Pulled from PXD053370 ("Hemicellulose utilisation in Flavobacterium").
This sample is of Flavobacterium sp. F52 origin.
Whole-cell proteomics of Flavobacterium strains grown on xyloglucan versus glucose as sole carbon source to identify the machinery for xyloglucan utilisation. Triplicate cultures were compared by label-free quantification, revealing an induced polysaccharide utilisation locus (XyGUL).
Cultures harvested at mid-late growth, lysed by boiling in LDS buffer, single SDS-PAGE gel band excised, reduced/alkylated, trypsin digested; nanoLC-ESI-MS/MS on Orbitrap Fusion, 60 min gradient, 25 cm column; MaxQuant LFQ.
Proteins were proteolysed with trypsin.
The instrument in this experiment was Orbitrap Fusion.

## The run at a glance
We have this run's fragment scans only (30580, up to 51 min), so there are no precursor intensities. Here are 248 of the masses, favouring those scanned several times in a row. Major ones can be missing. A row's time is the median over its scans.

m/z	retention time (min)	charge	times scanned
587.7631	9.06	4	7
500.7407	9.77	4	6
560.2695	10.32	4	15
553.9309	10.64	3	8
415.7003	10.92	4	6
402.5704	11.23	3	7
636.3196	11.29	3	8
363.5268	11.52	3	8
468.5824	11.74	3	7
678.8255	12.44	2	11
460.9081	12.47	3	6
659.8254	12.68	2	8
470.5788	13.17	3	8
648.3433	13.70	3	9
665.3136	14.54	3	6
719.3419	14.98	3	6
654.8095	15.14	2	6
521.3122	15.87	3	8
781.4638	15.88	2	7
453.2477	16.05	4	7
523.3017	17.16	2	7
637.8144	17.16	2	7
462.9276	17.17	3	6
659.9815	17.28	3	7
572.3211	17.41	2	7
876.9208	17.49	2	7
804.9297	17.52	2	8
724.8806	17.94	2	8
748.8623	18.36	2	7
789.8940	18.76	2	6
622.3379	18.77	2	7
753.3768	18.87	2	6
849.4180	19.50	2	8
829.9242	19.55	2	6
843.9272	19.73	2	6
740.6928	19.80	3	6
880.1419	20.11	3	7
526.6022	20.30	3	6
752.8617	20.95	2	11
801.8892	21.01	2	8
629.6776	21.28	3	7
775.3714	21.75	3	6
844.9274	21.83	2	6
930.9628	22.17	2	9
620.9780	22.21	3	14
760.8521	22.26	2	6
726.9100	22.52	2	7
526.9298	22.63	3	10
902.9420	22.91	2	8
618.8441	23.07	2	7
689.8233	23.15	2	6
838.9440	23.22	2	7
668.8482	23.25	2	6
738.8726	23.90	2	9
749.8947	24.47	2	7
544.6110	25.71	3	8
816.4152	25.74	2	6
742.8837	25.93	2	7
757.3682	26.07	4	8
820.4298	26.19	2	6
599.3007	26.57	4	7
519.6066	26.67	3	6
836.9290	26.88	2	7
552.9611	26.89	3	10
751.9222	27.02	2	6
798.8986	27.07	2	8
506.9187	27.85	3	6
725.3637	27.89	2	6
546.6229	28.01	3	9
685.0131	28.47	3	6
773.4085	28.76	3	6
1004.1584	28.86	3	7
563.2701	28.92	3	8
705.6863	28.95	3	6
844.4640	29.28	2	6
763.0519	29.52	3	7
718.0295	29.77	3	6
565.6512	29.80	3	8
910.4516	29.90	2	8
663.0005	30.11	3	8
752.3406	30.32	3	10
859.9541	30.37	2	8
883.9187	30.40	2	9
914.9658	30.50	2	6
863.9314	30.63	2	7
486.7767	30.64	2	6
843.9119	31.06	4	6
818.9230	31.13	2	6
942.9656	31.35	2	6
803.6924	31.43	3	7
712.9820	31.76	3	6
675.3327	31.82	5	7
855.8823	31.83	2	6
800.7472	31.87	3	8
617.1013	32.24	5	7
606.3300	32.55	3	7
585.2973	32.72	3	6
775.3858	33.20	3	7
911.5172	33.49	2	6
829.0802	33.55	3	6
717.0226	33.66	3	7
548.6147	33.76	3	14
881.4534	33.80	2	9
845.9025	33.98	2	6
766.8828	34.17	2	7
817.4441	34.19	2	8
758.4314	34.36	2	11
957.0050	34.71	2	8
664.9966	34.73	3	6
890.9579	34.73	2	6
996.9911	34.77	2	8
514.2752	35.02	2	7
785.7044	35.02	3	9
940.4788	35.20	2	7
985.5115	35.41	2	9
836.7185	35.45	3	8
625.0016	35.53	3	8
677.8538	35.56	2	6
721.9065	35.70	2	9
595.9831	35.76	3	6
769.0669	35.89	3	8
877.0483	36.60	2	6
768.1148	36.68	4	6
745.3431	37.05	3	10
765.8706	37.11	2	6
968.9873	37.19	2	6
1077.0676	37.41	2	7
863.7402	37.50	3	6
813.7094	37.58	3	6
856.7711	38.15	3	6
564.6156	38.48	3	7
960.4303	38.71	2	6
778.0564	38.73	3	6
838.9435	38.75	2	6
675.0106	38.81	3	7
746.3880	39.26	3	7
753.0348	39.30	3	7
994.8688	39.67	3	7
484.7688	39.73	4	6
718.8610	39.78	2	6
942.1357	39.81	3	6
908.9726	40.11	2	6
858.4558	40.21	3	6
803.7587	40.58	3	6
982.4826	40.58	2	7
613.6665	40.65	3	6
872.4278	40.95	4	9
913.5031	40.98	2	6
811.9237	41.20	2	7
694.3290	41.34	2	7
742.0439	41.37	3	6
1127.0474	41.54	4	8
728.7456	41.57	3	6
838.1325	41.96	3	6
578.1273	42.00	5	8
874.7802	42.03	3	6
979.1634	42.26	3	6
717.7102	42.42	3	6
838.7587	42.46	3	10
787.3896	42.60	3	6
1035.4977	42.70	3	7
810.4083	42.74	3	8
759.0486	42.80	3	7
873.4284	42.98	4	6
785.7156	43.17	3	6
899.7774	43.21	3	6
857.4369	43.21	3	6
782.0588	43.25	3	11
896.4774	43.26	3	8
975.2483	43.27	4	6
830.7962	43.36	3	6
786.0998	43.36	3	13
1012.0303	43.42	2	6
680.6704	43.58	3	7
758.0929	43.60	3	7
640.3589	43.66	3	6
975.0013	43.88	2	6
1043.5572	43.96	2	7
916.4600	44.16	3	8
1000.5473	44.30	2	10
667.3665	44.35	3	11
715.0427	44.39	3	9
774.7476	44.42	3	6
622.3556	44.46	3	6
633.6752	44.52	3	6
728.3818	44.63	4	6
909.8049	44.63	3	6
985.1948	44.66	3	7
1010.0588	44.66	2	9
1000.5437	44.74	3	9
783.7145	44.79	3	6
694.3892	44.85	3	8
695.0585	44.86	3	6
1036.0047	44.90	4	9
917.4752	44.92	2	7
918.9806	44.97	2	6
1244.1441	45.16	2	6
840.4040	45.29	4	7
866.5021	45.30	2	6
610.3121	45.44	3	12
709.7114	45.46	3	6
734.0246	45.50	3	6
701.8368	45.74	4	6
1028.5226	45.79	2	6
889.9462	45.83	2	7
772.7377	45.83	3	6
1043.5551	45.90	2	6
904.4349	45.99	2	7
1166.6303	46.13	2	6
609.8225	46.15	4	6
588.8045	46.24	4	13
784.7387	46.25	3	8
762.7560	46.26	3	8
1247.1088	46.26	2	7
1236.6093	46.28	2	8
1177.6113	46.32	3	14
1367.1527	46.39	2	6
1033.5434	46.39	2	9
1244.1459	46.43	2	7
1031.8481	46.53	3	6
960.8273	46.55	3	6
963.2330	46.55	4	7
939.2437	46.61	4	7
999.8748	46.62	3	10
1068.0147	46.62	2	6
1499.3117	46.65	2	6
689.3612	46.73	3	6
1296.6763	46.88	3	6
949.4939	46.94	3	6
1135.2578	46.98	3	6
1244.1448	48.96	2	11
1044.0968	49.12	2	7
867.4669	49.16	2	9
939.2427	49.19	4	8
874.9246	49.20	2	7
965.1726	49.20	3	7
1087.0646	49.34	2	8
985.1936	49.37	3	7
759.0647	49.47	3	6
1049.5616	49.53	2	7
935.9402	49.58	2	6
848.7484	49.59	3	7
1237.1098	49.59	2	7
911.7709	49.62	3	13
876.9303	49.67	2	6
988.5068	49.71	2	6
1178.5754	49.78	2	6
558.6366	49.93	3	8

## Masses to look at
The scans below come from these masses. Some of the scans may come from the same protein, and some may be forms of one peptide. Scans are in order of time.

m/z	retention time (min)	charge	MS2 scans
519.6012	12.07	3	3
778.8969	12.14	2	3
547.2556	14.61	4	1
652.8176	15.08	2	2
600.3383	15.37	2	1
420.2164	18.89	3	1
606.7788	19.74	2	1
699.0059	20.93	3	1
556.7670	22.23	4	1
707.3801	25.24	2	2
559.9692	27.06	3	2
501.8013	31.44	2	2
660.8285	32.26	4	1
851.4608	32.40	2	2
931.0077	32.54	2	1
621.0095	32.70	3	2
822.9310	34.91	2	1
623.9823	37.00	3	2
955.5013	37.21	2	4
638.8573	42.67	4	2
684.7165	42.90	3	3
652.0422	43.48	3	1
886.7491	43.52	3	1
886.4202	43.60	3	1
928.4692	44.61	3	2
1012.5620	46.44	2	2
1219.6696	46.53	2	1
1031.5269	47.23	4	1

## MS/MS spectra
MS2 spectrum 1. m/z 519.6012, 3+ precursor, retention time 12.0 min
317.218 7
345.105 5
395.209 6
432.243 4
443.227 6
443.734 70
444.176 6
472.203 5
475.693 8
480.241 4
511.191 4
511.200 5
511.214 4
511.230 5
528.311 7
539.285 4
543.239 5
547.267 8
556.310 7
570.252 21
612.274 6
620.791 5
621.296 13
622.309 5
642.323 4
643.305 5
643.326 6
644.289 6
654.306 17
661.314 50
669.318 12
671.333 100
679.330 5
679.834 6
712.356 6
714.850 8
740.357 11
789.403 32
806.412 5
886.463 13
Peptide call: KANELDPKNDDVAK
Assignment confidence: 99%
Alternatives: none
Interpreted peaks: 317.218 -> y3, 345.105 -> int(NDD), 395.209 -> y7(2+), 432.243 -> y4, 443.227 -> b4, 443.734 -> y8(2+), 472.203 -> int(NELD), 528.311 -> a5, 539.285 -> b5-NH3, 547.267 -> y5, 556.310 -> b5, 570.252 -> int(PKNDD), 612.274 -> b11-NH3(2+), 620.791 -> b11(2+), 622.309 -> y11(2+), 643.305 -> y6-H2O, 644.289 -> y6-NH3, 654.306 -> b6-NH3, 661.314 -> y6, 669.318 -> int(PKNDDV), 671.333 -> b6, 679.330 -> y12(2+), 679.834 -> y12(2+) isotope, 714.850 -> y13(2+), 789.403 -> y7, 886.463 -> y8

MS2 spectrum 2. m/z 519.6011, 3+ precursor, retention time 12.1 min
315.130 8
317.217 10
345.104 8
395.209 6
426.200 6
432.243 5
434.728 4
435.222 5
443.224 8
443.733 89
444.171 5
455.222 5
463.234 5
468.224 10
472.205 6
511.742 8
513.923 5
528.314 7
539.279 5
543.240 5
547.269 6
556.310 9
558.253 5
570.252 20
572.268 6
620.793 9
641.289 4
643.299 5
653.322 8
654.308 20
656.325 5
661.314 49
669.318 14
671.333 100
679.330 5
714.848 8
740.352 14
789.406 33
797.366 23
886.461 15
Same precursor as scan 1 and at about the same time. Shared peaks include scan 1's y5, y6, y7, y7(2+), y8, y8(2+), y12(2+) and y13(2+).
Peptide call: KANELDPKNDDVAK
Assignment confidence: 99%
Alternatives: none
Interpreted peaks: 315.130 -> int(ANE), 317.217 -> y3, 345.104 -> int(NDD), 395.209 -> y7(2+), 426.200 -> b4-NH3, 432.243 -> y4, 434.728 -> y8-H2O(2+), 435.222 -> y8-NH3(2+), 443.224 -> b4, 443.733 -> y8(2+), 444.171 -> int(NDDV), 455.222 -> int(DPKN), 472.205 -> int(NELD), 513.923 -> parent-NH3(3+), 528.314 -> a5, 539.279 -> b5-NH3, 547.269 -> y5, 556.310 -> b5, 570.252 -> int(PKNDD), 620.793 -> b11(2+), 643.299 -> y6-H2O, 653.322 -> b6-H2O, 654.308 -> b6-NH3, 661.314 -> y6, 669.318 -> int(PKNDDV), 671.333 -> b6, 679.330 -> y12(2+), 714.848 -> y13(2+), 789.406 -> y7, 886.461 -> y8

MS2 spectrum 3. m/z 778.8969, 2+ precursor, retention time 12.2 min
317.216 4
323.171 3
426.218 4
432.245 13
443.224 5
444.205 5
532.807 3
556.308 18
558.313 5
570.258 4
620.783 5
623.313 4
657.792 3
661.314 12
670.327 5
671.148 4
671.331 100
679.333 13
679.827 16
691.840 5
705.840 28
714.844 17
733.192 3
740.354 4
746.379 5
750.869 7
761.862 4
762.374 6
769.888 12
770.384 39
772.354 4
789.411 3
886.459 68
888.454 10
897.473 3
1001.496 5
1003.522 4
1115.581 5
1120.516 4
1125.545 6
The same neutral mass as scan 2, at another charge and at about the same time. Recurring here: that scan's b11(2+), y3, y4, y6, y7, y8, y12(2+) and y13(2+).
Peptide call: KANELDPKNDDVAK
Assignment confidence: 99%
Alternatives: none
Interpreted peaks: 317.216 -> y3, 432.245 -> y4, 443.224 -> b4, 556.308 -> b5, 620.783 -> b11(2+), 661.314 -> y6, 670.327 -> b12(2+), 671.331 -> b6, 679.333 -> y12(2+), 705.840 -> b13(2+), 714.844 -> y13(2+), 769.888 -> parent-H2O(2+), 770.384 -> parent-NH3(2+), 789.411 -> y7, 886.459 -> y8, 1001.496 -> y9, 1125.545 -> b10

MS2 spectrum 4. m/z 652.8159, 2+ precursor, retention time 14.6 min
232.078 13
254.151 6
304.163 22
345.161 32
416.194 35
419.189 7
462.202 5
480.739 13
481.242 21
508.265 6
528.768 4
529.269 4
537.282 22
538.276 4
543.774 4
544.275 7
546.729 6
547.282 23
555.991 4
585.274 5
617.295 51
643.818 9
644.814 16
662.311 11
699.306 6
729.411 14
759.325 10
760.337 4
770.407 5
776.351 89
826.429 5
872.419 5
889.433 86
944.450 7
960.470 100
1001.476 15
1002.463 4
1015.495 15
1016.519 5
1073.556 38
Peptide call: AC[Carbamidomethyl]LAINDKDER
Assignment confidence: 99%
Alternatives: none
Interpreted peaks: 232.078 -> b2, 304.163 -> y2, 345.161 -> b3, 416.194 -> b4, 419.189 -> y3, 480.739 -> y8(2+), 528.768 -> y9-NH3(2+), 529.269 -> y4-H2O, 537.282 -> y9(2+), 547.282 -> y4, 617.295 -> y10(2+), 643.818 -> parent-H2O(2+), 662.311 -> y5, 759.325 -> y6-NH3, 776.351 -> y6, 872.419 -> y7-NH3, 889.433 -> y7, 960.470 -> y8, 1001.476 -> b9, 1073.556 -> y9

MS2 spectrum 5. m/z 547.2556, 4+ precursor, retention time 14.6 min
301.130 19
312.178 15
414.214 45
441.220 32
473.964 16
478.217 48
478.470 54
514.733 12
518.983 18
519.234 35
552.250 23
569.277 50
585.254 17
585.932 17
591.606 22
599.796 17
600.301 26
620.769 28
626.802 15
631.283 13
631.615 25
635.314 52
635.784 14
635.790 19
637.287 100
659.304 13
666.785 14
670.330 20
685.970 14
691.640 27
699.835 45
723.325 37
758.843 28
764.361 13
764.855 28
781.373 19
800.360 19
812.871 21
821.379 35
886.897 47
Peptide call: IYHMNEEATRAEATQEHR
Assignment confidence: 99%
Alternatives: none
Interpreted peaks: 301.130 -> int(YH), 312.178 -> y2, 414.214 -> b3, 441.220 -> y3, 478.217 -> y16(4+), 478.470 -> y16(4+) isotope, 518.983 -> y17(4+), 519.234 -> y17(4+) isotope, 552.250 -> y4-NH3, 569.277 -> y4, 591.606 -> y15(3+), 599.796 -> y10(2+), 626.802 -> y11-NH3(2+), 635.314 -> y11(2+), 637.287 -> y16(3+), 659.304 -> b5, 670.330 -> y5, 691.640 -> y17(3+), 699.835 -> y12(2+), 723.325 -> b12(2+), 758.843 -> b13(2+), 764.361 -> y13(2+), 800.360 -> b14-H2O(2+), 812.871 -> y14-NH3(2+), 821.379 -> y14(2+), 886.897 -> y15(2+)

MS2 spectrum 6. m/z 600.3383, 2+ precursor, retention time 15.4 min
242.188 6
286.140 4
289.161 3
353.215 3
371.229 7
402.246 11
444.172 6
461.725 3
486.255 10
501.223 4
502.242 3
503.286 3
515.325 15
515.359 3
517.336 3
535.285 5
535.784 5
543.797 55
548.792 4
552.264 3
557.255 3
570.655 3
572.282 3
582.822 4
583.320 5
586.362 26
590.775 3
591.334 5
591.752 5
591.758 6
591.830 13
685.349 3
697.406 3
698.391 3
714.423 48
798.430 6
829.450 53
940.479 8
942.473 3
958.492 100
Peptide call: LKEDQAIINR
Assignment confidence: 99%
Alternatives: none
Protein: Dihydroorotate dehydrogenase (quinone) (pyrD, A0AAC9CXP4, Flavobacterium anhuiense)
Interpreted peaks: 242.188 -> b2, 289.161 -> y2, 353.215 -> b3-H2O, 371.229 -> b3, 402.246 -> y3, 444.172 -> int(EDQA), 486.255 -> b4, 515.325 -> y4, 535.285 -> y9-NH3(2+), 535.784 -> y9-NH3(2+) isotope, 543.797 -> y9(2+), 586.362 -> y5, 591.334 -> parent-H2O(2+), 591.830 -> parent-NH3(2+), 685.349 -> b6, 697.406 -> y6-NH3, 714.423 -> y6, 798.430 -> b7, 829.450 -> y7, 940.479 -> y8-H2O, 958.492 -> y8

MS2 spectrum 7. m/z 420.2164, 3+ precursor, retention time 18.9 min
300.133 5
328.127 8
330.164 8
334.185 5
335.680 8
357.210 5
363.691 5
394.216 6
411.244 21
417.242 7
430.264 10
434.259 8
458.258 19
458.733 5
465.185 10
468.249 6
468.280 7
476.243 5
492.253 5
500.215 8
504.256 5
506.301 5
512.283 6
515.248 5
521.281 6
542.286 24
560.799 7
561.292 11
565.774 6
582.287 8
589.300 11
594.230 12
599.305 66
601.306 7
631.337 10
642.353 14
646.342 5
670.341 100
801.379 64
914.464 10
Peptide call: KTDLMAGMHVR
Assignment confidence: 99%
Alternatives: none
Interpreted peaks: 330.164 -> int(TDL), 394.216 -> y3-NH3, 411.244 -> y3, 430.264 -> a4, 458.258 -> b4, 515.248 -> y9(2+), 542.286 -> y4, 565.774 -> y10(2+), 589.300 -> b5, 599.305 -> y5, 670.341 -> y6, 801.379 -> y7, 914.464 -> y8

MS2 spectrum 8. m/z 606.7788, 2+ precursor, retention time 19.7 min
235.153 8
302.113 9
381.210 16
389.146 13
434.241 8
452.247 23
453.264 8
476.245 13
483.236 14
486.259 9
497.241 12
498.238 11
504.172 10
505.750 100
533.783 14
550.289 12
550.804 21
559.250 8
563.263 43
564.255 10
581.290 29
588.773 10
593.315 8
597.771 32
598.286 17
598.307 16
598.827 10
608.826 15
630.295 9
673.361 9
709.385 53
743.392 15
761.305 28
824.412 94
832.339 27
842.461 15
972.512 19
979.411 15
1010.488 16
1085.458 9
Peptide call: SDWDKEAFSK
Assignment confidence: 99%
Alternatives: none
Interpreted peaks: 302.113 -> int(DW), 381.210 -> y3, 389.146 -> b3, 434.241 -> y4-H2O, 452.247 -> y4, 476.245 -> int(KEAF), 497.241 -> y8-NH3(2+), 504.172 -> b4, 505.750 -> y8(2+), 559.250 -> int(WDKE), 563.263 -> y9(2+), 581.290 -> y5, 597.771 -> parent-H2O(2+), 709.385 -> y6, 761.305 -> b6, 824.412 -> y7, 832.339 -> b7, 979.411 -> b8, 1010.488 -> y8

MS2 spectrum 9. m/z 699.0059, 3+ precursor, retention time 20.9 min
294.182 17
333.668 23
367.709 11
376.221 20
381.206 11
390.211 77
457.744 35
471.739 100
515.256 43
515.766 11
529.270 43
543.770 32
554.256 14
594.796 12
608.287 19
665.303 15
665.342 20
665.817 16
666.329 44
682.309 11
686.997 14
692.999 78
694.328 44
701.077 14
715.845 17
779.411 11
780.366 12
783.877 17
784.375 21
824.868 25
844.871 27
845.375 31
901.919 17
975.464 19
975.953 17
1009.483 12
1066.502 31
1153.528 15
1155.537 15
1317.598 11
Peptide call: KREDHLYSGENTEEIFK
Assignment confidence: 99%
Alternatives: none
Protein: Histidine ammonia-lyase (NU08_0704, A0A444W2R8, Flavobacterium anhuiense)
Interpreted peaks: 294.182 -> y2, 333.668 -> b5(2+), 381.206 -> b6-H2O(2+), 390.211 -> b6(2+), 471.739 -> b7(2+), 515.256 -> b8(2+), 529.270 -> b4, 543.770 -> b9(2+), 608.287 -> b10(2+), 665.303 -> b11(2+), 665.342 -> y5, 666.329 -> b5, 692.999 -> parent-H2O(3+), 715.845 -> b12(2+), 779.411 -> b6, 780.366 -> b13(2+), 783.877 -> y13(2+), 784.375 -> y13(2+) isotope, 844.871 -> b14(2+), 845.375 -> b14(2+) isotope, 1009.483 -> y8, 1066.502 -> y9, 1153.528 -> y10

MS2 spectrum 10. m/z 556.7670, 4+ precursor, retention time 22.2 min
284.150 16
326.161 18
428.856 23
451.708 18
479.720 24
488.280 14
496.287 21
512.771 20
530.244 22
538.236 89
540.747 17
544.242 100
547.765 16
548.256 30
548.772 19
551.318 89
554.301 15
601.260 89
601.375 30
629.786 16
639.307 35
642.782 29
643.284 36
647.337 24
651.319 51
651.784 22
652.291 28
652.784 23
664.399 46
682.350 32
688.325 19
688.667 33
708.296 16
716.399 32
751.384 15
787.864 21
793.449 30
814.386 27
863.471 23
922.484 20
Peptide call: REDHLYSGENTEEIFKEK
Assignment confidence: 99%
Alternatives: none
Protein: Histidine ammonia-lyase (NU08_0704, A0A444W2R8, Flavobacterium anhuiense)
Interpreted peaks: 326.161 -> b5(2+), 479.720 -> b8(2+), 538.236 -> b4, 544.242 -> b9(2+), 551.318 -> y4, 601.260 -> b10(2+), 642.782 -> b11-H2O(2+), 643.284 -> b11-NH3(2+), 651.319 -> b5, 651.784 -> b11(2+), 652.291 -> b11(2+) isotope, 664.399 -> y5, 793.449 -> y6, 814.386 -> b6, 922.484 -> y7

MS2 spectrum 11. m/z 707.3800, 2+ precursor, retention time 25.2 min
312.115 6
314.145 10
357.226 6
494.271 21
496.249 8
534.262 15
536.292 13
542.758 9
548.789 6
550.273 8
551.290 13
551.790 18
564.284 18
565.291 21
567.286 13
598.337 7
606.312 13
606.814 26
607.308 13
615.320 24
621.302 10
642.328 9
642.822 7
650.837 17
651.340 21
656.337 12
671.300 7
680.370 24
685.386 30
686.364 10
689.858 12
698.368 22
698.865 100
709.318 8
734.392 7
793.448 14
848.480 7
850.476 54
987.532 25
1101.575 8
Peptide call: LAQNHGLIASFSR
Assignment confidence: 99%
Alternatives: none
Interpreted peaks: 314.145 -> int(AQN), 494.271 -> y9(2+), 496.249 -> y4, 536.292 -> a5, 551.290 -> y10(2+), 564.284 -> b5, 567.286 -> y5, 606.312 -> y11-H2O(2+), 606.814 -> y11-NH3(2+), 615.320 -> y11(2+), 621.302 -> b6, 642.328 -> y12-NH3(2+), 650.837 -> y12(2+), 651.340 -> y12(2+) isotope, 680.370 -> y6, 698.368 -> parent-H2O(2+), 698.865 -> parent-NH3(2+), 734.392 -> b7, 793.448 -> y7, 850.476 -> y8, 987.532 -> y9, 1101.575 -> y10

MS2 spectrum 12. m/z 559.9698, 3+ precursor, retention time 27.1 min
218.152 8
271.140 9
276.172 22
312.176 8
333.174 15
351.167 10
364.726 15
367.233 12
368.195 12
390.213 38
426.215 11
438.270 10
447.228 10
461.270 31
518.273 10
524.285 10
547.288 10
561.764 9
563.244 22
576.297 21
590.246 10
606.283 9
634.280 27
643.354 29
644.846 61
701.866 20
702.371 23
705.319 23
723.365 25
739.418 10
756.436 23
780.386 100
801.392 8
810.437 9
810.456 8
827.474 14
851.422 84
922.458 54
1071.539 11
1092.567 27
Peptide call: FKNPVGLAAGFDKDAK
Assignment confidence: 99%
Alternatives: none
Protein: Dihydroorotate dehydrogenase (quinone) (pyrD, A0AAC9CXP4, Flavobacterium anhuiense)
Interpreted peaks: 218.152 -> y2, 276.172 -> b2, 333.174 -> y3, 367.233 -> int(PVGL), 390.213 -> b3, 426.215 -> y8(2+), 438.270 -> int(PVGLA), 461.270 -> y4, 518.273 -> y10(2+), 576.297 -> y5, 643.354 -> b6, 644.846 -> y13(2+), 701.866 -> y14(2+), 702.371 -> y14(2+) isotope, 723.365 -> y6, 739.418 -> b7-NH3, 756.436 -> b7, 780.386 -> y7, 810.456 -> b8-NH3, 827.474 -> b8, 851.422 -> y8, 922.458 -> y9, 1092.567 -> y11

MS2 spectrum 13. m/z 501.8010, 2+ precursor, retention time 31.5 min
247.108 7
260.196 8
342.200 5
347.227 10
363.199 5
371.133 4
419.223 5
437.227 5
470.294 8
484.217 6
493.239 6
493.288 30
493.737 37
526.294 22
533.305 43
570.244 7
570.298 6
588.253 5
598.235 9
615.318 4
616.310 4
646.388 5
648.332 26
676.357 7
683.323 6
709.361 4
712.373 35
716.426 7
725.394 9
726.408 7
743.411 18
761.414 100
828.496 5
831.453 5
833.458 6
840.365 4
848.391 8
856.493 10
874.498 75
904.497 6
Peptide call: KLLDWSLK
Assignment confidence: 99%
Alternatives: none
Protein: Histidine ammonia-lyase (NU08_0704, A0A444W2R8, Flavobacterium anhuiense)
Interpreted peaks: 260.196 -> y2, 342.200 -> int(LLD), 347.227 -> y3, 363.199 -> b6-H2O(2+), 470.294 -> b4, 493.288 -> parent-NH3(2+), 533.305 -> y4, 648.332 -> y5, 725.394 -> b6-H2O, 743.411 -> b6, 761.414 -> y6, 828.496 -> a7, 856.493 -> b7, 874.498 -> y7

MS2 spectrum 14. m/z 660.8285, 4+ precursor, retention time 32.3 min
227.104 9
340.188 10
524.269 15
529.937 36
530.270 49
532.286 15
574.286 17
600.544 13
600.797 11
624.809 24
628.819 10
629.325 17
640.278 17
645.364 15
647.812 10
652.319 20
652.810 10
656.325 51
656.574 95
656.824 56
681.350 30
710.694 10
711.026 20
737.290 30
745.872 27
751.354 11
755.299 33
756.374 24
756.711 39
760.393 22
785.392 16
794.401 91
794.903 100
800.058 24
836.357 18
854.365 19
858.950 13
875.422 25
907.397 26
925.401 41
Peptide call: ELMHEDVAKPEITGSKDDLTHFK
Assignment confidence: 99%
Alternatives: none
Interpreted peaks: 529.937 -> y14(3+), 530.270 -> y14(3+) isotope, 532.286 -> y4, 574.286 -> y10(2+), 624.809 -> y11(2+), 629.325 -> y17(3+), 640.278 -> b5, 645.364 -> y5, 656.325 -> parent-H2O(4+), 656.574 -> parent-NH3(4+), 656.824 -> parent-NH3(4+) isotope, 681.350 -> y12(2+), 710.694 -> y19(3+), 711.026 -> y19(3+) isotope, 737.290 -> b6-H2O, 745.872 -> y13(2+), 755.299 -> b6, 756.374 -> y20(3+), 756.711 -> y20(3+) isotope, 760.393 -> y6, 785.392 -> y14-H2O(2+), 794.401 -> y14(2+), 794.903 -> y14(2+) isotope, 800.058 -> y21(3+), 836.357 -> b7-H2O, 854.365 -> b7, 875.422 -> y7, 907.397 -> b8-H2O, 925.401 -> b8

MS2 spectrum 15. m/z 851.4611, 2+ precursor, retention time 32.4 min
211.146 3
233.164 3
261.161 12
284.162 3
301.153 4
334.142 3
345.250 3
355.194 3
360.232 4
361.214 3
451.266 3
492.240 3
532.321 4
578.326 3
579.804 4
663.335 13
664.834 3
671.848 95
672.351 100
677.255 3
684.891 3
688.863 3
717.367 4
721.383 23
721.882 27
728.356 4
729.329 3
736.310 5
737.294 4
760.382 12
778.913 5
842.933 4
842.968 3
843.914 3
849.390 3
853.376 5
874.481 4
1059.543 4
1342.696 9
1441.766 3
Peptide call: FIVPSVADNVERVEK
Assignment confidence: 90%
Alternatives: none
Protein: DUF493 domain containing protein (BB050_02371, A0A1G5JH29, Flavobacterium anhuiense)
Interpreted peaks: 233.164 -> a2, 261.161 -> b2, 284.162 -> int(VPS), 360.232 -> b3, 579.804 -> y10(2+), 663.335 -> y12-NH3(2+), 671.848 -> y12(2+), 672.351 -> y12(2+) isotope, 721.383 -> y13(2+), 721.882 -> y13(2+) isotope, 842.933 -> parent-NH3(2+), 1059.543 -> y9, 1342.696 -> y12, 1441.766 -> y13

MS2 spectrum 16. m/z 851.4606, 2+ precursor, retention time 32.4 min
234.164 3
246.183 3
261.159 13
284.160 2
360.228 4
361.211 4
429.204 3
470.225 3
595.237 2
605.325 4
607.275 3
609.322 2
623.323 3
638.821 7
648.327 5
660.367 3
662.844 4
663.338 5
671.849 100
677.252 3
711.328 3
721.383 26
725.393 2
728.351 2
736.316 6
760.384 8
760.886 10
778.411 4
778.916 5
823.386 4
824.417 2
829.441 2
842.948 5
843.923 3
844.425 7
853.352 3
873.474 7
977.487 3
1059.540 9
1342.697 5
Same precursor as scan 15 and at about the same time. The peaks in common include that scan's b2, b3, y9, y12, y12(2+) and y13(2+).
Peptide call: FIVPSVADNVERVEK
Assignment confidence: 99%
Alternatives: none
Protein: DUF493 domain containing protein (BB050_02371, A0A1G5JH29, Flavobacterium anhuiense)
Interpreted peaks: 261.159 -> b2, 284.160 -> int(VPS), 360.228 -> b3, 470.225 -> int(PSVAD), 623.323 -> y11(2+), 660.367 -> y5, 662.844 -> y12-H2O(2+), 663.338 -> y12-NH3(2+), 671.849 -> y12(2+), 721.383 -> y13(2+), 778.411 -> b14(2+), 778.916 -> b14(2+) isotope, 829.441 -> b8, 842.948 -> parent-NH3(2+), 873.474 -> y7, 1059.540 -> y9, 1342.697 -> y12

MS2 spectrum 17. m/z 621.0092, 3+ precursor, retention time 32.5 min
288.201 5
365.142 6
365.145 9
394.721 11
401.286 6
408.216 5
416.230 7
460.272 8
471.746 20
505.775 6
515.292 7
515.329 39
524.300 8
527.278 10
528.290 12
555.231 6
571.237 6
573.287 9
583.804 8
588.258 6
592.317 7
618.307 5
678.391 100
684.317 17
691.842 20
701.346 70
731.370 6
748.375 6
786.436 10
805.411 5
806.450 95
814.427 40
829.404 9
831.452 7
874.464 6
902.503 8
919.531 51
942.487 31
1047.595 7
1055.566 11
Peptide call: IKESDQIQLQYNLIR
Assignment confidence: 99%
Alternatives: none
Protein: Histidine ammonia-lyase (NU08_0704, A0A444W2R8, Flavobacterium anhuiense)
Interpreted peaks: 288.201 -> y2, 401.286 -> y3, 460.272 -> y7(2+), 471.746 -> b8(2+), 515.329 -> y4, 524.300 -> y8(2+), 528.290 -> b9(2+), 573.287 -> b5, 583.804 -> b10-NH3(2+), 592.317 -> b10(2+), 678.391 -> y5, 684.317 -> b6-NH3, 701.346 -> b6, 786.436 -> a7, 806.450 -> y6, 814.427 -> b7, 874.464 -> y14(2+), 902.503 -> y7-NH3, 919.531 -> y7, 942.487 -> b8, 1047.595 -> y8, 1055.566 -> b9

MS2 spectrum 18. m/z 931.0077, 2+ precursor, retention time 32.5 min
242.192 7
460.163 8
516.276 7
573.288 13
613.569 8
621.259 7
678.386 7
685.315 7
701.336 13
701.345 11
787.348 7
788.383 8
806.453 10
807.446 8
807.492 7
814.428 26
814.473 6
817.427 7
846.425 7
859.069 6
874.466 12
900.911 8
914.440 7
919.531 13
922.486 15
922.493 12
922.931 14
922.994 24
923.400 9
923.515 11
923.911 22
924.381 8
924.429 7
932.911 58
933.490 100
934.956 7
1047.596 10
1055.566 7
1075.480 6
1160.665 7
Same neutral mass as scan 17, at another charge and at about the same time. The peaks in common include scan 17's b6, b7, b9, y5, y6, y7, y8 and y14(2+).
Peptide call: IKESDQIQLQYNLIR
Assignment confidence: 99%
Alternatives: none
Protein: Histidine ammonia-lyase (NU08_0704, A0A444W2R8, Flavobacterium anhuiense)
Interpreted peaks: 460.163 -> int(ESDQ), 573.288 -> b5, 678.386 -> y5, 701.345 -> b6, 806.453 -> y6, 814.428 -> b7, 874.466 -> y14(2+), 919.531 -> y7, 922.493 -> parent-NH3(2+), 922.994 -> parent-NH3(2+) isotope, 1047.596 -> y8, 1055.566 -> b9, 1160.665 -> y9

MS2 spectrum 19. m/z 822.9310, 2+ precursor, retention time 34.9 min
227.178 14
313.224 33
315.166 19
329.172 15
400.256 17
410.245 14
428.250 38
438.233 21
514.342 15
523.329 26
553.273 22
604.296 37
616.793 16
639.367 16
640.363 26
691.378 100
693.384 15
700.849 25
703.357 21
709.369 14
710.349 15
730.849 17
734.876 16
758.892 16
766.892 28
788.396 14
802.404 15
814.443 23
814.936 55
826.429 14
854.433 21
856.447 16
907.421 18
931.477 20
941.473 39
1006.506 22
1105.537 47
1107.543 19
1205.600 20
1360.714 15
Peptide call: LLGSGIYSYPGVYQK
Assignment confidence: 90%
Alternatives: none
Interpreted peaks: 227.178 -> b2, 315.166 -> int(LGSG), 400.256 -> a5, 410.245 -> b5-H2O, 428.250 -> b5, 438.233 -> y3, 523.329 -> b6-H2O, 691.378 -> y6, 700.849 -> y13-H2O(2+), 854.433 -> y7, 941.473 -> y8
Probable second peptide in the scan: GLGITVSSEVVTGSPDK/2 at m/z 823.43, with 604.296 -> y6, 703.357 -> y7, 931.477 -> y9, 1105.537 -> y11

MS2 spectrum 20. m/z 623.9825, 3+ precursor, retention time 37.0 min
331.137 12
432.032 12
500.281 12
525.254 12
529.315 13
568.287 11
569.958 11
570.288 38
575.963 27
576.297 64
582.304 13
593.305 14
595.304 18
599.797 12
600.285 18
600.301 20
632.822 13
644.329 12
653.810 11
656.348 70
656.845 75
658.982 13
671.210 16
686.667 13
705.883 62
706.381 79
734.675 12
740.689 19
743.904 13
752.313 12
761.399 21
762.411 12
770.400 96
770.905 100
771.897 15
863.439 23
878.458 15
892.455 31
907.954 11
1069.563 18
Peptide call: SGWEVLEELKNHAETK
Assignment confidence: 90%
Alternatives: none
Interpreted peaks: 331.137 -> b3, 575.963 -> y14(3+), 599.797 -> y10(2+), 656.348 -> y11(2+), 656.845 -> y11(2+) isotope, 705.883 -> y12(2+), 706.381 -> y12(2+) isotope, 761.399 -> y13-H2O(2+), 770.400 -> y13(2+), 770.905 -> y13(2+) isotope, 863.439 -> y14(2+), 1069.563 -> y9

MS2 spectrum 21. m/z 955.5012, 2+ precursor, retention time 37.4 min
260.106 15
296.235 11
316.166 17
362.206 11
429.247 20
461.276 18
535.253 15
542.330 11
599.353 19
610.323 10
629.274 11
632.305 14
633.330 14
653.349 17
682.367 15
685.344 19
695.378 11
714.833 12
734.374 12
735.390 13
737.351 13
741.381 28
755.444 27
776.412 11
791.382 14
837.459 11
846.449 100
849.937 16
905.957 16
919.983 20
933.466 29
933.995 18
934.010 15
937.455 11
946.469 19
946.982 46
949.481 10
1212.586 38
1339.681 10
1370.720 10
Peptide call: AFPIIGVGGIHSADDAIEK
Assignment confidence: 90%
Alternatives: none
Protein: Dihydroorotate dehydrogenase (quinone) (pyrD, A0AAC9CXP4, Flavobacterium anhuiense)
Interpreted peaks: 316.166 -> b3, 429.247 -> b4, 542.330 -> b5, 599.353 -> b6, 741.381 -> y15(2+), 755.444 -> b8, 846.449 -> y17(2+), 919.983 -> y18(2+), 946.982 -> parent-NH3(2+), 1212.586 -> y12

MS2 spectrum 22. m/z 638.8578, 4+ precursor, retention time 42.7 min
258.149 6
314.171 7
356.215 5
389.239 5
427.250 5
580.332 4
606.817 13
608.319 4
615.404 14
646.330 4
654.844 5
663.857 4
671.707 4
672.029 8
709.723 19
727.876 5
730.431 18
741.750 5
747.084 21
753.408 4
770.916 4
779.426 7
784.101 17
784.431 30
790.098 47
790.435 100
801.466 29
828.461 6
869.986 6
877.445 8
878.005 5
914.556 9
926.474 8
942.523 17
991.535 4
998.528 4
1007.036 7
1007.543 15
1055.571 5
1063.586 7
Peptide call: AIEILEENKDKLNQLADILIEK
Assignment confidence: 99%
Alternatives: none
Interpreted peaks: 258.149 -> y2-H2O, 314.171 -> b3, 356.215 -> int(IEI), 389.239 -> y3, 427.250 -> b4, 615.404 -> y5, 671.707 -> y17(3+), 730.431 -> y6, 747.084 -> y19(3+), 784.431 -> y7-NH3, 790.098 -> y20(3+), 790.435 -> y20(3+) isotope, 801.466 -> y7, 878.005 -> y15(2+), 914.556 -> y8, 942.523 -> y16(2+), 998.528 -> y17-NH3(2+), 1007.036 -> y17(2+), 1007.543 -> y17(2+) isotope, 1063.586 -> y18(2+)

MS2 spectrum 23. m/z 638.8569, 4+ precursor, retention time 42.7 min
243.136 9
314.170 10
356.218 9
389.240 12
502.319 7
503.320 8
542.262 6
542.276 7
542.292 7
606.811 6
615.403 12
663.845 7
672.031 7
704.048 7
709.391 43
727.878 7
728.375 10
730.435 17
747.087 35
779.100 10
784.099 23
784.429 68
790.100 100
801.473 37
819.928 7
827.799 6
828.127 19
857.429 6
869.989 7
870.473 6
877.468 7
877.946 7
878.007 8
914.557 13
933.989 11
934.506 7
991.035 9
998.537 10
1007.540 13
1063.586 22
The same precursor as scan 22 and at about the same time. Recurring here: scan 22's y5, y6, y7, y8, y15(2+), y18(2+), y19(3+) and y20(3+).
Peptide call: AIEILEENKDKLNQLADILIEK
Assignment confidence: 99%
Alternatives: none
Interpreted peaks: 314.170 -> b3, 356.218 -> int(IEI), 389.240 -> y3, 502.319 -> y4, 615.403 -> y5, 709.391 -> y18(3+), 730.435 -> y6, 747.087 -> y19(3+), 790.100 -> y20(3+), 801.473 -> y7, 819.928 -> b14(2+), 827.799 -> y21(3+), 878.007 -> y15(2+), 914.557 -> y8, 998.537 -> y17-NH3(2+), 1063.586 -> y18(2+)

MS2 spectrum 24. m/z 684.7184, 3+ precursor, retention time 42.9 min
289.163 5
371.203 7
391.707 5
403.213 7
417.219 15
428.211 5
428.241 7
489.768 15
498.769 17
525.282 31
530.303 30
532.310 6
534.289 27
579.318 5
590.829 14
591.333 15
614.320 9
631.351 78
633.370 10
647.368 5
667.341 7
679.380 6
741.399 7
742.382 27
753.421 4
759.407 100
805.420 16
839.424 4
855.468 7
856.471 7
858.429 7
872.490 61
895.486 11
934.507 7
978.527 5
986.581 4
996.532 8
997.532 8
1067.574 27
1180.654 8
Peptide call: ALQDKEPLTALLQTLQNR
Assignment confidence: 99%
Alternatives: none
Protein: Dihydroorotate dehydrogenase (quinone) (pyrD, A0AAC9CXP4, Flavobacterium anhuiense)
Interpreted peaks: 289.163 -> y2, 371.203 -> y6-H2O(2+), 391.707 -> b7(2+), 417.219 -> y3, 428.211 -> b4, 428.241 -> y7-NH3(2+), 489.768 -> b9-H2O(2+), 498.769 -> b9(2+), 525.282 -> b10-H2O(2+), 530.303 -> y4, 534.289 -> b10(2+), 590.829 -> b11(2+), 591.333 -> b11(2+) isotope, 614.320 -> y5-NH3, 631.351 -> y5, 647.368 -> b12(2+), 667.341 -> b6-H2O, 741.399 -> y6-H2O, 742.382 -> y6-NH3, 753.421 -> b14-NH3(2+), 759.407 -> y6, 855.468 -> y7-NH3, 856.471 -> y7-NH3 isotope, 872.490 -> y7, 895.486 -> b8, 934.507 -> y16(2+), 978.527 -> b9-H2O, 996.532 -> b9, 997.532 -> b9 isotope, 1067.574 -> b10, 1180.654 -> b11

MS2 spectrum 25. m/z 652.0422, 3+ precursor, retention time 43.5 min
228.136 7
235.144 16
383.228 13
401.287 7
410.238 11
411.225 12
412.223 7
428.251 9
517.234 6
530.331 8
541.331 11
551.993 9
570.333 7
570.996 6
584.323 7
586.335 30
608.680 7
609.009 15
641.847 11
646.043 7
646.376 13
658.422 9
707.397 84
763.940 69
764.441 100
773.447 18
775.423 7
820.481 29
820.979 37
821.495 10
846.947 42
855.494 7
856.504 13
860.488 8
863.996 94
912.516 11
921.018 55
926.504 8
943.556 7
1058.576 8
Peptide call: INSLLIEIDGIDKEILR
Assignment confidence: 99%
Alternatives: none
Protein: AsnC family transcriptional regulator (NU08_1567, A0A444W083, Flavobacterium anhuiense)
Interpreted peaks: 228.136 -> b2, 401.287 -> y3, 410.238 -> b4-H2O, 411.225 -> b4-NH3, 428.251 -> b4, 530.331 -> y4, 541.331 -> b5, 586.335 -> y10(2+), 641.847 -> y11-H2O(2+), 646.043 -> parent-H2O(3+), 646.376 -> parent-H2O(3+) isotope, 658.422 -> y5, 707.397 -> y12(2+), 763.940 -> y13(2+), 764.441 -> y13(2+) isotope, 773.447 -> y6, 820.481 -> y14(2+), 820.979 -> y14(2+) isotope, 863.996 -> y15(2+), 921.018 -> y16(2+), 943.556 -> y8, 1058.576 -> y9

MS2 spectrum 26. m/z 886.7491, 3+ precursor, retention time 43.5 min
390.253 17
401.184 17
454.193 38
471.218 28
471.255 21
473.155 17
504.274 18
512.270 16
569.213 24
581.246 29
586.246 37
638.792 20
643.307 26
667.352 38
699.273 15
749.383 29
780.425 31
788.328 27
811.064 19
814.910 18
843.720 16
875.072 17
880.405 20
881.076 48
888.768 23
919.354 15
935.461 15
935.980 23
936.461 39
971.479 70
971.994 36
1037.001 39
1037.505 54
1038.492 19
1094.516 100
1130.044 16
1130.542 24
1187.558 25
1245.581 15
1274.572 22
Peptide call: LGDNADMAMIELVDFNEIYN[Deamidated]GGKK
Assignment confidence: 45%
Alternatives: LGDNADMAMIELVDFNELYN[Deamidated]GGKK 45%
Leucine and isoleucine cannot be told apart here.
Protein: Large ribosomal subunit protein bL17 (rplQ, A0A1G5J9F7, Flavobacterium anhuiense)
Interpreted peaks (best match): 454.193 -> b5-NH3, 471.218 -> b5, 504.274 -> y5, 569.213 -> b6-NH3, 586.246 -> b6, 643.307 -> y11(2+), 699.273 -> b7-H2O, 749.383 -> y13(2+), 780.425 -> y7, 788.328 -> b8, 881.076 -> parent-NH3(3+), 919.354 -> b9, 935.980 -> y16(2+), 971.479 -> y17(2+), 1037.001 -> y18(2+), 1037.505 -> y18(2+) isotope, 1094.516 -> y19(2+), 1130.044 -> y20(2+), 1130.542 -> y20(2+) isotope, 1274.572 -> b12

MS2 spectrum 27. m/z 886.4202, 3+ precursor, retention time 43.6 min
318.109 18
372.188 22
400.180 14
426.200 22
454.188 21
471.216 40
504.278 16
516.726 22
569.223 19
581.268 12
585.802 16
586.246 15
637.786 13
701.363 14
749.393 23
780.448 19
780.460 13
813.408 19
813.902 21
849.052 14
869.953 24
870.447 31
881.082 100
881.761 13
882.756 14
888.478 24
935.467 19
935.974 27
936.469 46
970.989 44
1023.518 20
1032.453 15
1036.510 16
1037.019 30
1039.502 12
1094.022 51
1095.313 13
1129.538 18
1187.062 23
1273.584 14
Peptide call: LGDNADMAMIELVDFNELYNGGKK
Assignment confidence: 65%
Alternatives: LGDNADMAMIELVDFNEIYNGGKK 25%
Leucine and isoleucine cannot be told apart here.
Protein: Large ribosomal subunit protein bL17 (rplQ, A0A1G5J9F7, Flavobacterium anhuiense)
Interpreted peaks (best match): 318.109 -> int(ADM), 372.188 -> a4, 400.180 -> b4, 454.188 -> b5-NH3, 471.216 -> b5, 569.223 -> b6-NH3, 586.246 -> b6, 813.408 -> y14(2+), 869.953 -> y15(2+), 935.467 -> y16(2+), 935.974 -> y16(2+) isotope, 936.469 -> y16(2+) 2nd isotope, 970.989 -> y17(2+), 1032.453 -> b10, 1036.510 -> y18(2+), 1037.019 -> y18(2+) isotope, 1094.022 -> y19(2+), 1129.538 -> y20(2+)

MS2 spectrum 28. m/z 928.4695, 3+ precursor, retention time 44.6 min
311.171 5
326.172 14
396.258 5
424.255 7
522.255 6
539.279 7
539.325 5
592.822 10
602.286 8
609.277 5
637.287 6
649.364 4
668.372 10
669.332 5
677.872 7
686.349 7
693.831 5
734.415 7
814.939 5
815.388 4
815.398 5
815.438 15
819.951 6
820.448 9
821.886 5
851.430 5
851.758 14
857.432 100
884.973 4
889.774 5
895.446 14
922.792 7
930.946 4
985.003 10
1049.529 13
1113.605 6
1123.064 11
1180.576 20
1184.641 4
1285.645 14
Peptide call: VNPIDFENSEGNLGIANAIFEHLAAK
Assignment confidence: 99%
Alternatives: none
Interpreted peaks: 311.171 -> b3, 326.172 -> y6-NH3(2+), 396.258 -> a4, 424.255 -> b4, 522.255 -> b5-NH3, 539.279 -> b5, 539.325 -> y5, 592.822 -> y11(2+), 649.364 -> y12(2+), 668.372 -> y6, 677.872 -> y13(2+), 686.349 -> b6, 734.415 -> y14(2+), 815.398 -> b7, 815.438 -> y7, 819.951 -> y16(2+), 820.448 -> y16(2+) isotope, 857.432 -> y24(3+), 895.446 -> y25(3+), 922.792 -> parent-NH3(3+), 985.003 -> y19(2+), 1049.529 -> y20(2+), 1113.605 -> y10, 1123.064 -> y21(2+), 1180.576 -> y22(2+), 1184.641 -> y11, 1285.645 -> y24(2+)

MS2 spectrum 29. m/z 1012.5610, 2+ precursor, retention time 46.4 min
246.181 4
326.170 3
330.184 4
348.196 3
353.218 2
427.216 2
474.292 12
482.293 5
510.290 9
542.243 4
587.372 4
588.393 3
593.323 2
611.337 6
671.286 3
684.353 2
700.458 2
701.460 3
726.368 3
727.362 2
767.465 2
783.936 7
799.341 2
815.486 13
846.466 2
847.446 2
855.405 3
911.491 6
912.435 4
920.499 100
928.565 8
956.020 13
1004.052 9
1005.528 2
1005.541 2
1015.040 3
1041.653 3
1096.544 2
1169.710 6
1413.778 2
Peptide call: IAPDLTDEQLLDIIDIVK
Assignment confidence: 99%
Alternatives: none
Protein: Dihydroorotate dehydrogenase (quinone) (pyrD, A0AAC9CXP4, Flavobacterium anhuiense)
Interpreted peaks: 246.181 -> y2, 326.170 -> int(PDL), 427.216 -> int(PDLT), 474.292 -> y4, 482.293 -> a5, 510.290 -> b5, 542.243 -> int(PDLTD), 587.372 -> y5, 593.323 -> b6-H2O, 611.337 -> b6, 671.286 -> int(PDLTDE), 700.458 -> y6, 726.368 -> b7, 815.486 -> y7, 855.405 -> b8, 911.491 -> y16-H2O(2+), 920.499 -> y16(2+), 928.565 -> y8, 956.020 -> y17(2+), 1004.052 -> parent-NH3(2+), 1041.653 -> y9, 1096.544 -> b10, 1169.710 -> y10, 1413.778 -> y12

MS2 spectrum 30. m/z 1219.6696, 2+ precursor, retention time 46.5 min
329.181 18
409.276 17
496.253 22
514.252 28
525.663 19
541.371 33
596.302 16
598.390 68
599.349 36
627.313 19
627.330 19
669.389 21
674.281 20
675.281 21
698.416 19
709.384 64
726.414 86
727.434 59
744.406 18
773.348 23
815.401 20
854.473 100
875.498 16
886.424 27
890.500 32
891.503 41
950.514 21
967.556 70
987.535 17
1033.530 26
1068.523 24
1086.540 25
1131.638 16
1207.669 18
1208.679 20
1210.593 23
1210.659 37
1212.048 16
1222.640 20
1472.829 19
Peptide call: LNAGASLVQLYTGFIYEGPALIK
Assignment confidence: 90%
Alternatives: none
Protein: Dihydroorotate dehydrogenase (quinone) (pyrD, A0AAC9CXP4, Flavobacterium anhuiense)
Interpreted peaks: 329.181 -> int(GASL), 496.253 -> b6-H2O, 541.371 -> y5, 598.390 -> y6, 698.416 -> a8, 709.384 -> b8-NH3, 726.414 -> b8, 727.434 -> y7, 854.473 -> b9, 890.500 -> y8, 967.556 -> b10, 1207.669 -> y11, 1208.679 -> y11 isotope, 1210.659 -> parent-H2O(2+)

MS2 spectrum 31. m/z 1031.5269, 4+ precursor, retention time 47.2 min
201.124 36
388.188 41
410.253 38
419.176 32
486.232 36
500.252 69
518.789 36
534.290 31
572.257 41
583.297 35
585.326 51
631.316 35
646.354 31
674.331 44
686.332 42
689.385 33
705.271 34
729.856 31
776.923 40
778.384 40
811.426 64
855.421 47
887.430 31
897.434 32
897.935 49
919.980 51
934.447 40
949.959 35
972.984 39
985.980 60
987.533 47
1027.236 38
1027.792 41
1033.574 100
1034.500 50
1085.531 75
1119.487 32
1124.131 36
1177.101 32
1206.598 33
Peptide call: IELPADAGFTVQTDALTLASGQEAVLSYTILAETASAEQK
Assignment confidence: 50%
Alternatives: none
Interpreted peaks: 934.447 -> y9

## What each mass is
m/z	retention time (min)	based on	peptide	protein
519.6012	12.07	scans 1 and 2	KANELDPKNDDVAK	-
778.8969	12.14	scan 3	KANELDPKNDDVAK	-
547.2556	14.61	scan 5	IYHMNEEATRAEATQEHR	-
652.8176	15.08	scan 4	AC[Carbamidomethyl]LAINDKDER	-
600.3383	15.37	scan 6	LKEDQAIINR	pyrD
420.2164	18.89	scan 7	KTDLMAGMHVR	-
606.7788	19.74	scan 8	SDWDKEAFSK	-
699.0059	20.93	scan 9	KREDHLYSGENTEEIFK	Histidine ammonia-lyase (A0A444W2R8)
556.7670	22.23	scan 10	REDHLYSGENTEEIFKEK	Histidine ammonia-lyase (A0A444W2R8)
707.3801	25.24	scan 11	LAQNHGLIASFSR	-
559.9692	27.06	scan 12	FKNPVGLAAGFDKDAK	pyrD
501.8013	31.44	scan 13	KLLDWSLK	Histidine ammonia-lyase (A0A444W2R8)
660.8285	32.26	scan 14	ELMHEDVAKPEITGSKDDLTHFK	-
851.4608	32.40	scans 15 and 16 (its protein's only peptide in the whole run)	FIVPSVADNVERVEK	DUF493 domain containing protein (A0A1G5JH29) (rests on one peptide)
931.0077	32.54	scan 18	IKESDQIQLQYNLIR	Histidine ammonia-lyase (A0A444W2R8)
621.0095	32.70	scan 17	IKESDQIQLQYNLIR	Histidine ammonia-lyase (A0A444W2R8)
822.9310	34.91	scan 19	LLGSGIYSYPGVYQK	-
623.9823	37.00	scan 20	SGWEVLEELKNHAETK	-
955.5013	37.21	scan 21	AFPIIGVGGIHSADDAIEK	pyrD
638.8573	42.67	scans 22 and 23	AIEILEENKDKLNQLADILIEK	-
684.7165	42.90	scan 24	ALQDKEPLTALLQTLQNR	pyrD
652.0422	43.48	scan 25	INSLLIEIDGIDKEILR	AsnC family transcriptional regulator (A0A444W083)
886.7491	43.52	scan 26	LGDNADMAMIELVDFNEIYN[Deamidated]GGKK (I or L uncertain)	rplQ
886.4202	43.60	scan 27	LGDNADMAMIELVDFNELYNGGKK (I or L uncertain)	rplQ
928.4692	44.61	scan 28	VNPIDFENSEGNLGIANAIFEHLAAK	-
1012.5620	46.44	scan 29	IAPDLTDEQLLDIIDIVK	pyrD
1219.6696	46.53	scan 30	LNAGASLVQLYTGFIYEGPALIK	pyrD
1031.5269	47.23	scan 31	IELPADAGFTVQTDALTLASGQEAVLSYTILAETASAEQK (only a guess)	-

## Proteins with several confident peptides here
- Scans 6, 12, 21, 24, 29 and 30: 6 peptides of Dihydroorotate dehydrogenase (quinone) (pyrD, A0AAC9CXP4, Flavobacterium anhuiense). These scans cover residues 59-74, 108-117, 187-204, 223-240 and 293-334 of its 344 residues.
- Scans 9, 10, 13, 17 and 18: 4 peptides of Histidine ammonia-lyase (NU08_0704, A0A444W2R8, Flavobacterium anhuiense). These scans cover residues 64-78, 210-217 and 265-283 of its 506 residues.
- Scans 26 and 27: 2 peptides of Large ribosomal subunit protein bL17 (rplQ, A0A1G5J9F7, Flavobacterium anhuiense). These scans cover residues 104-127 of its 163 residues.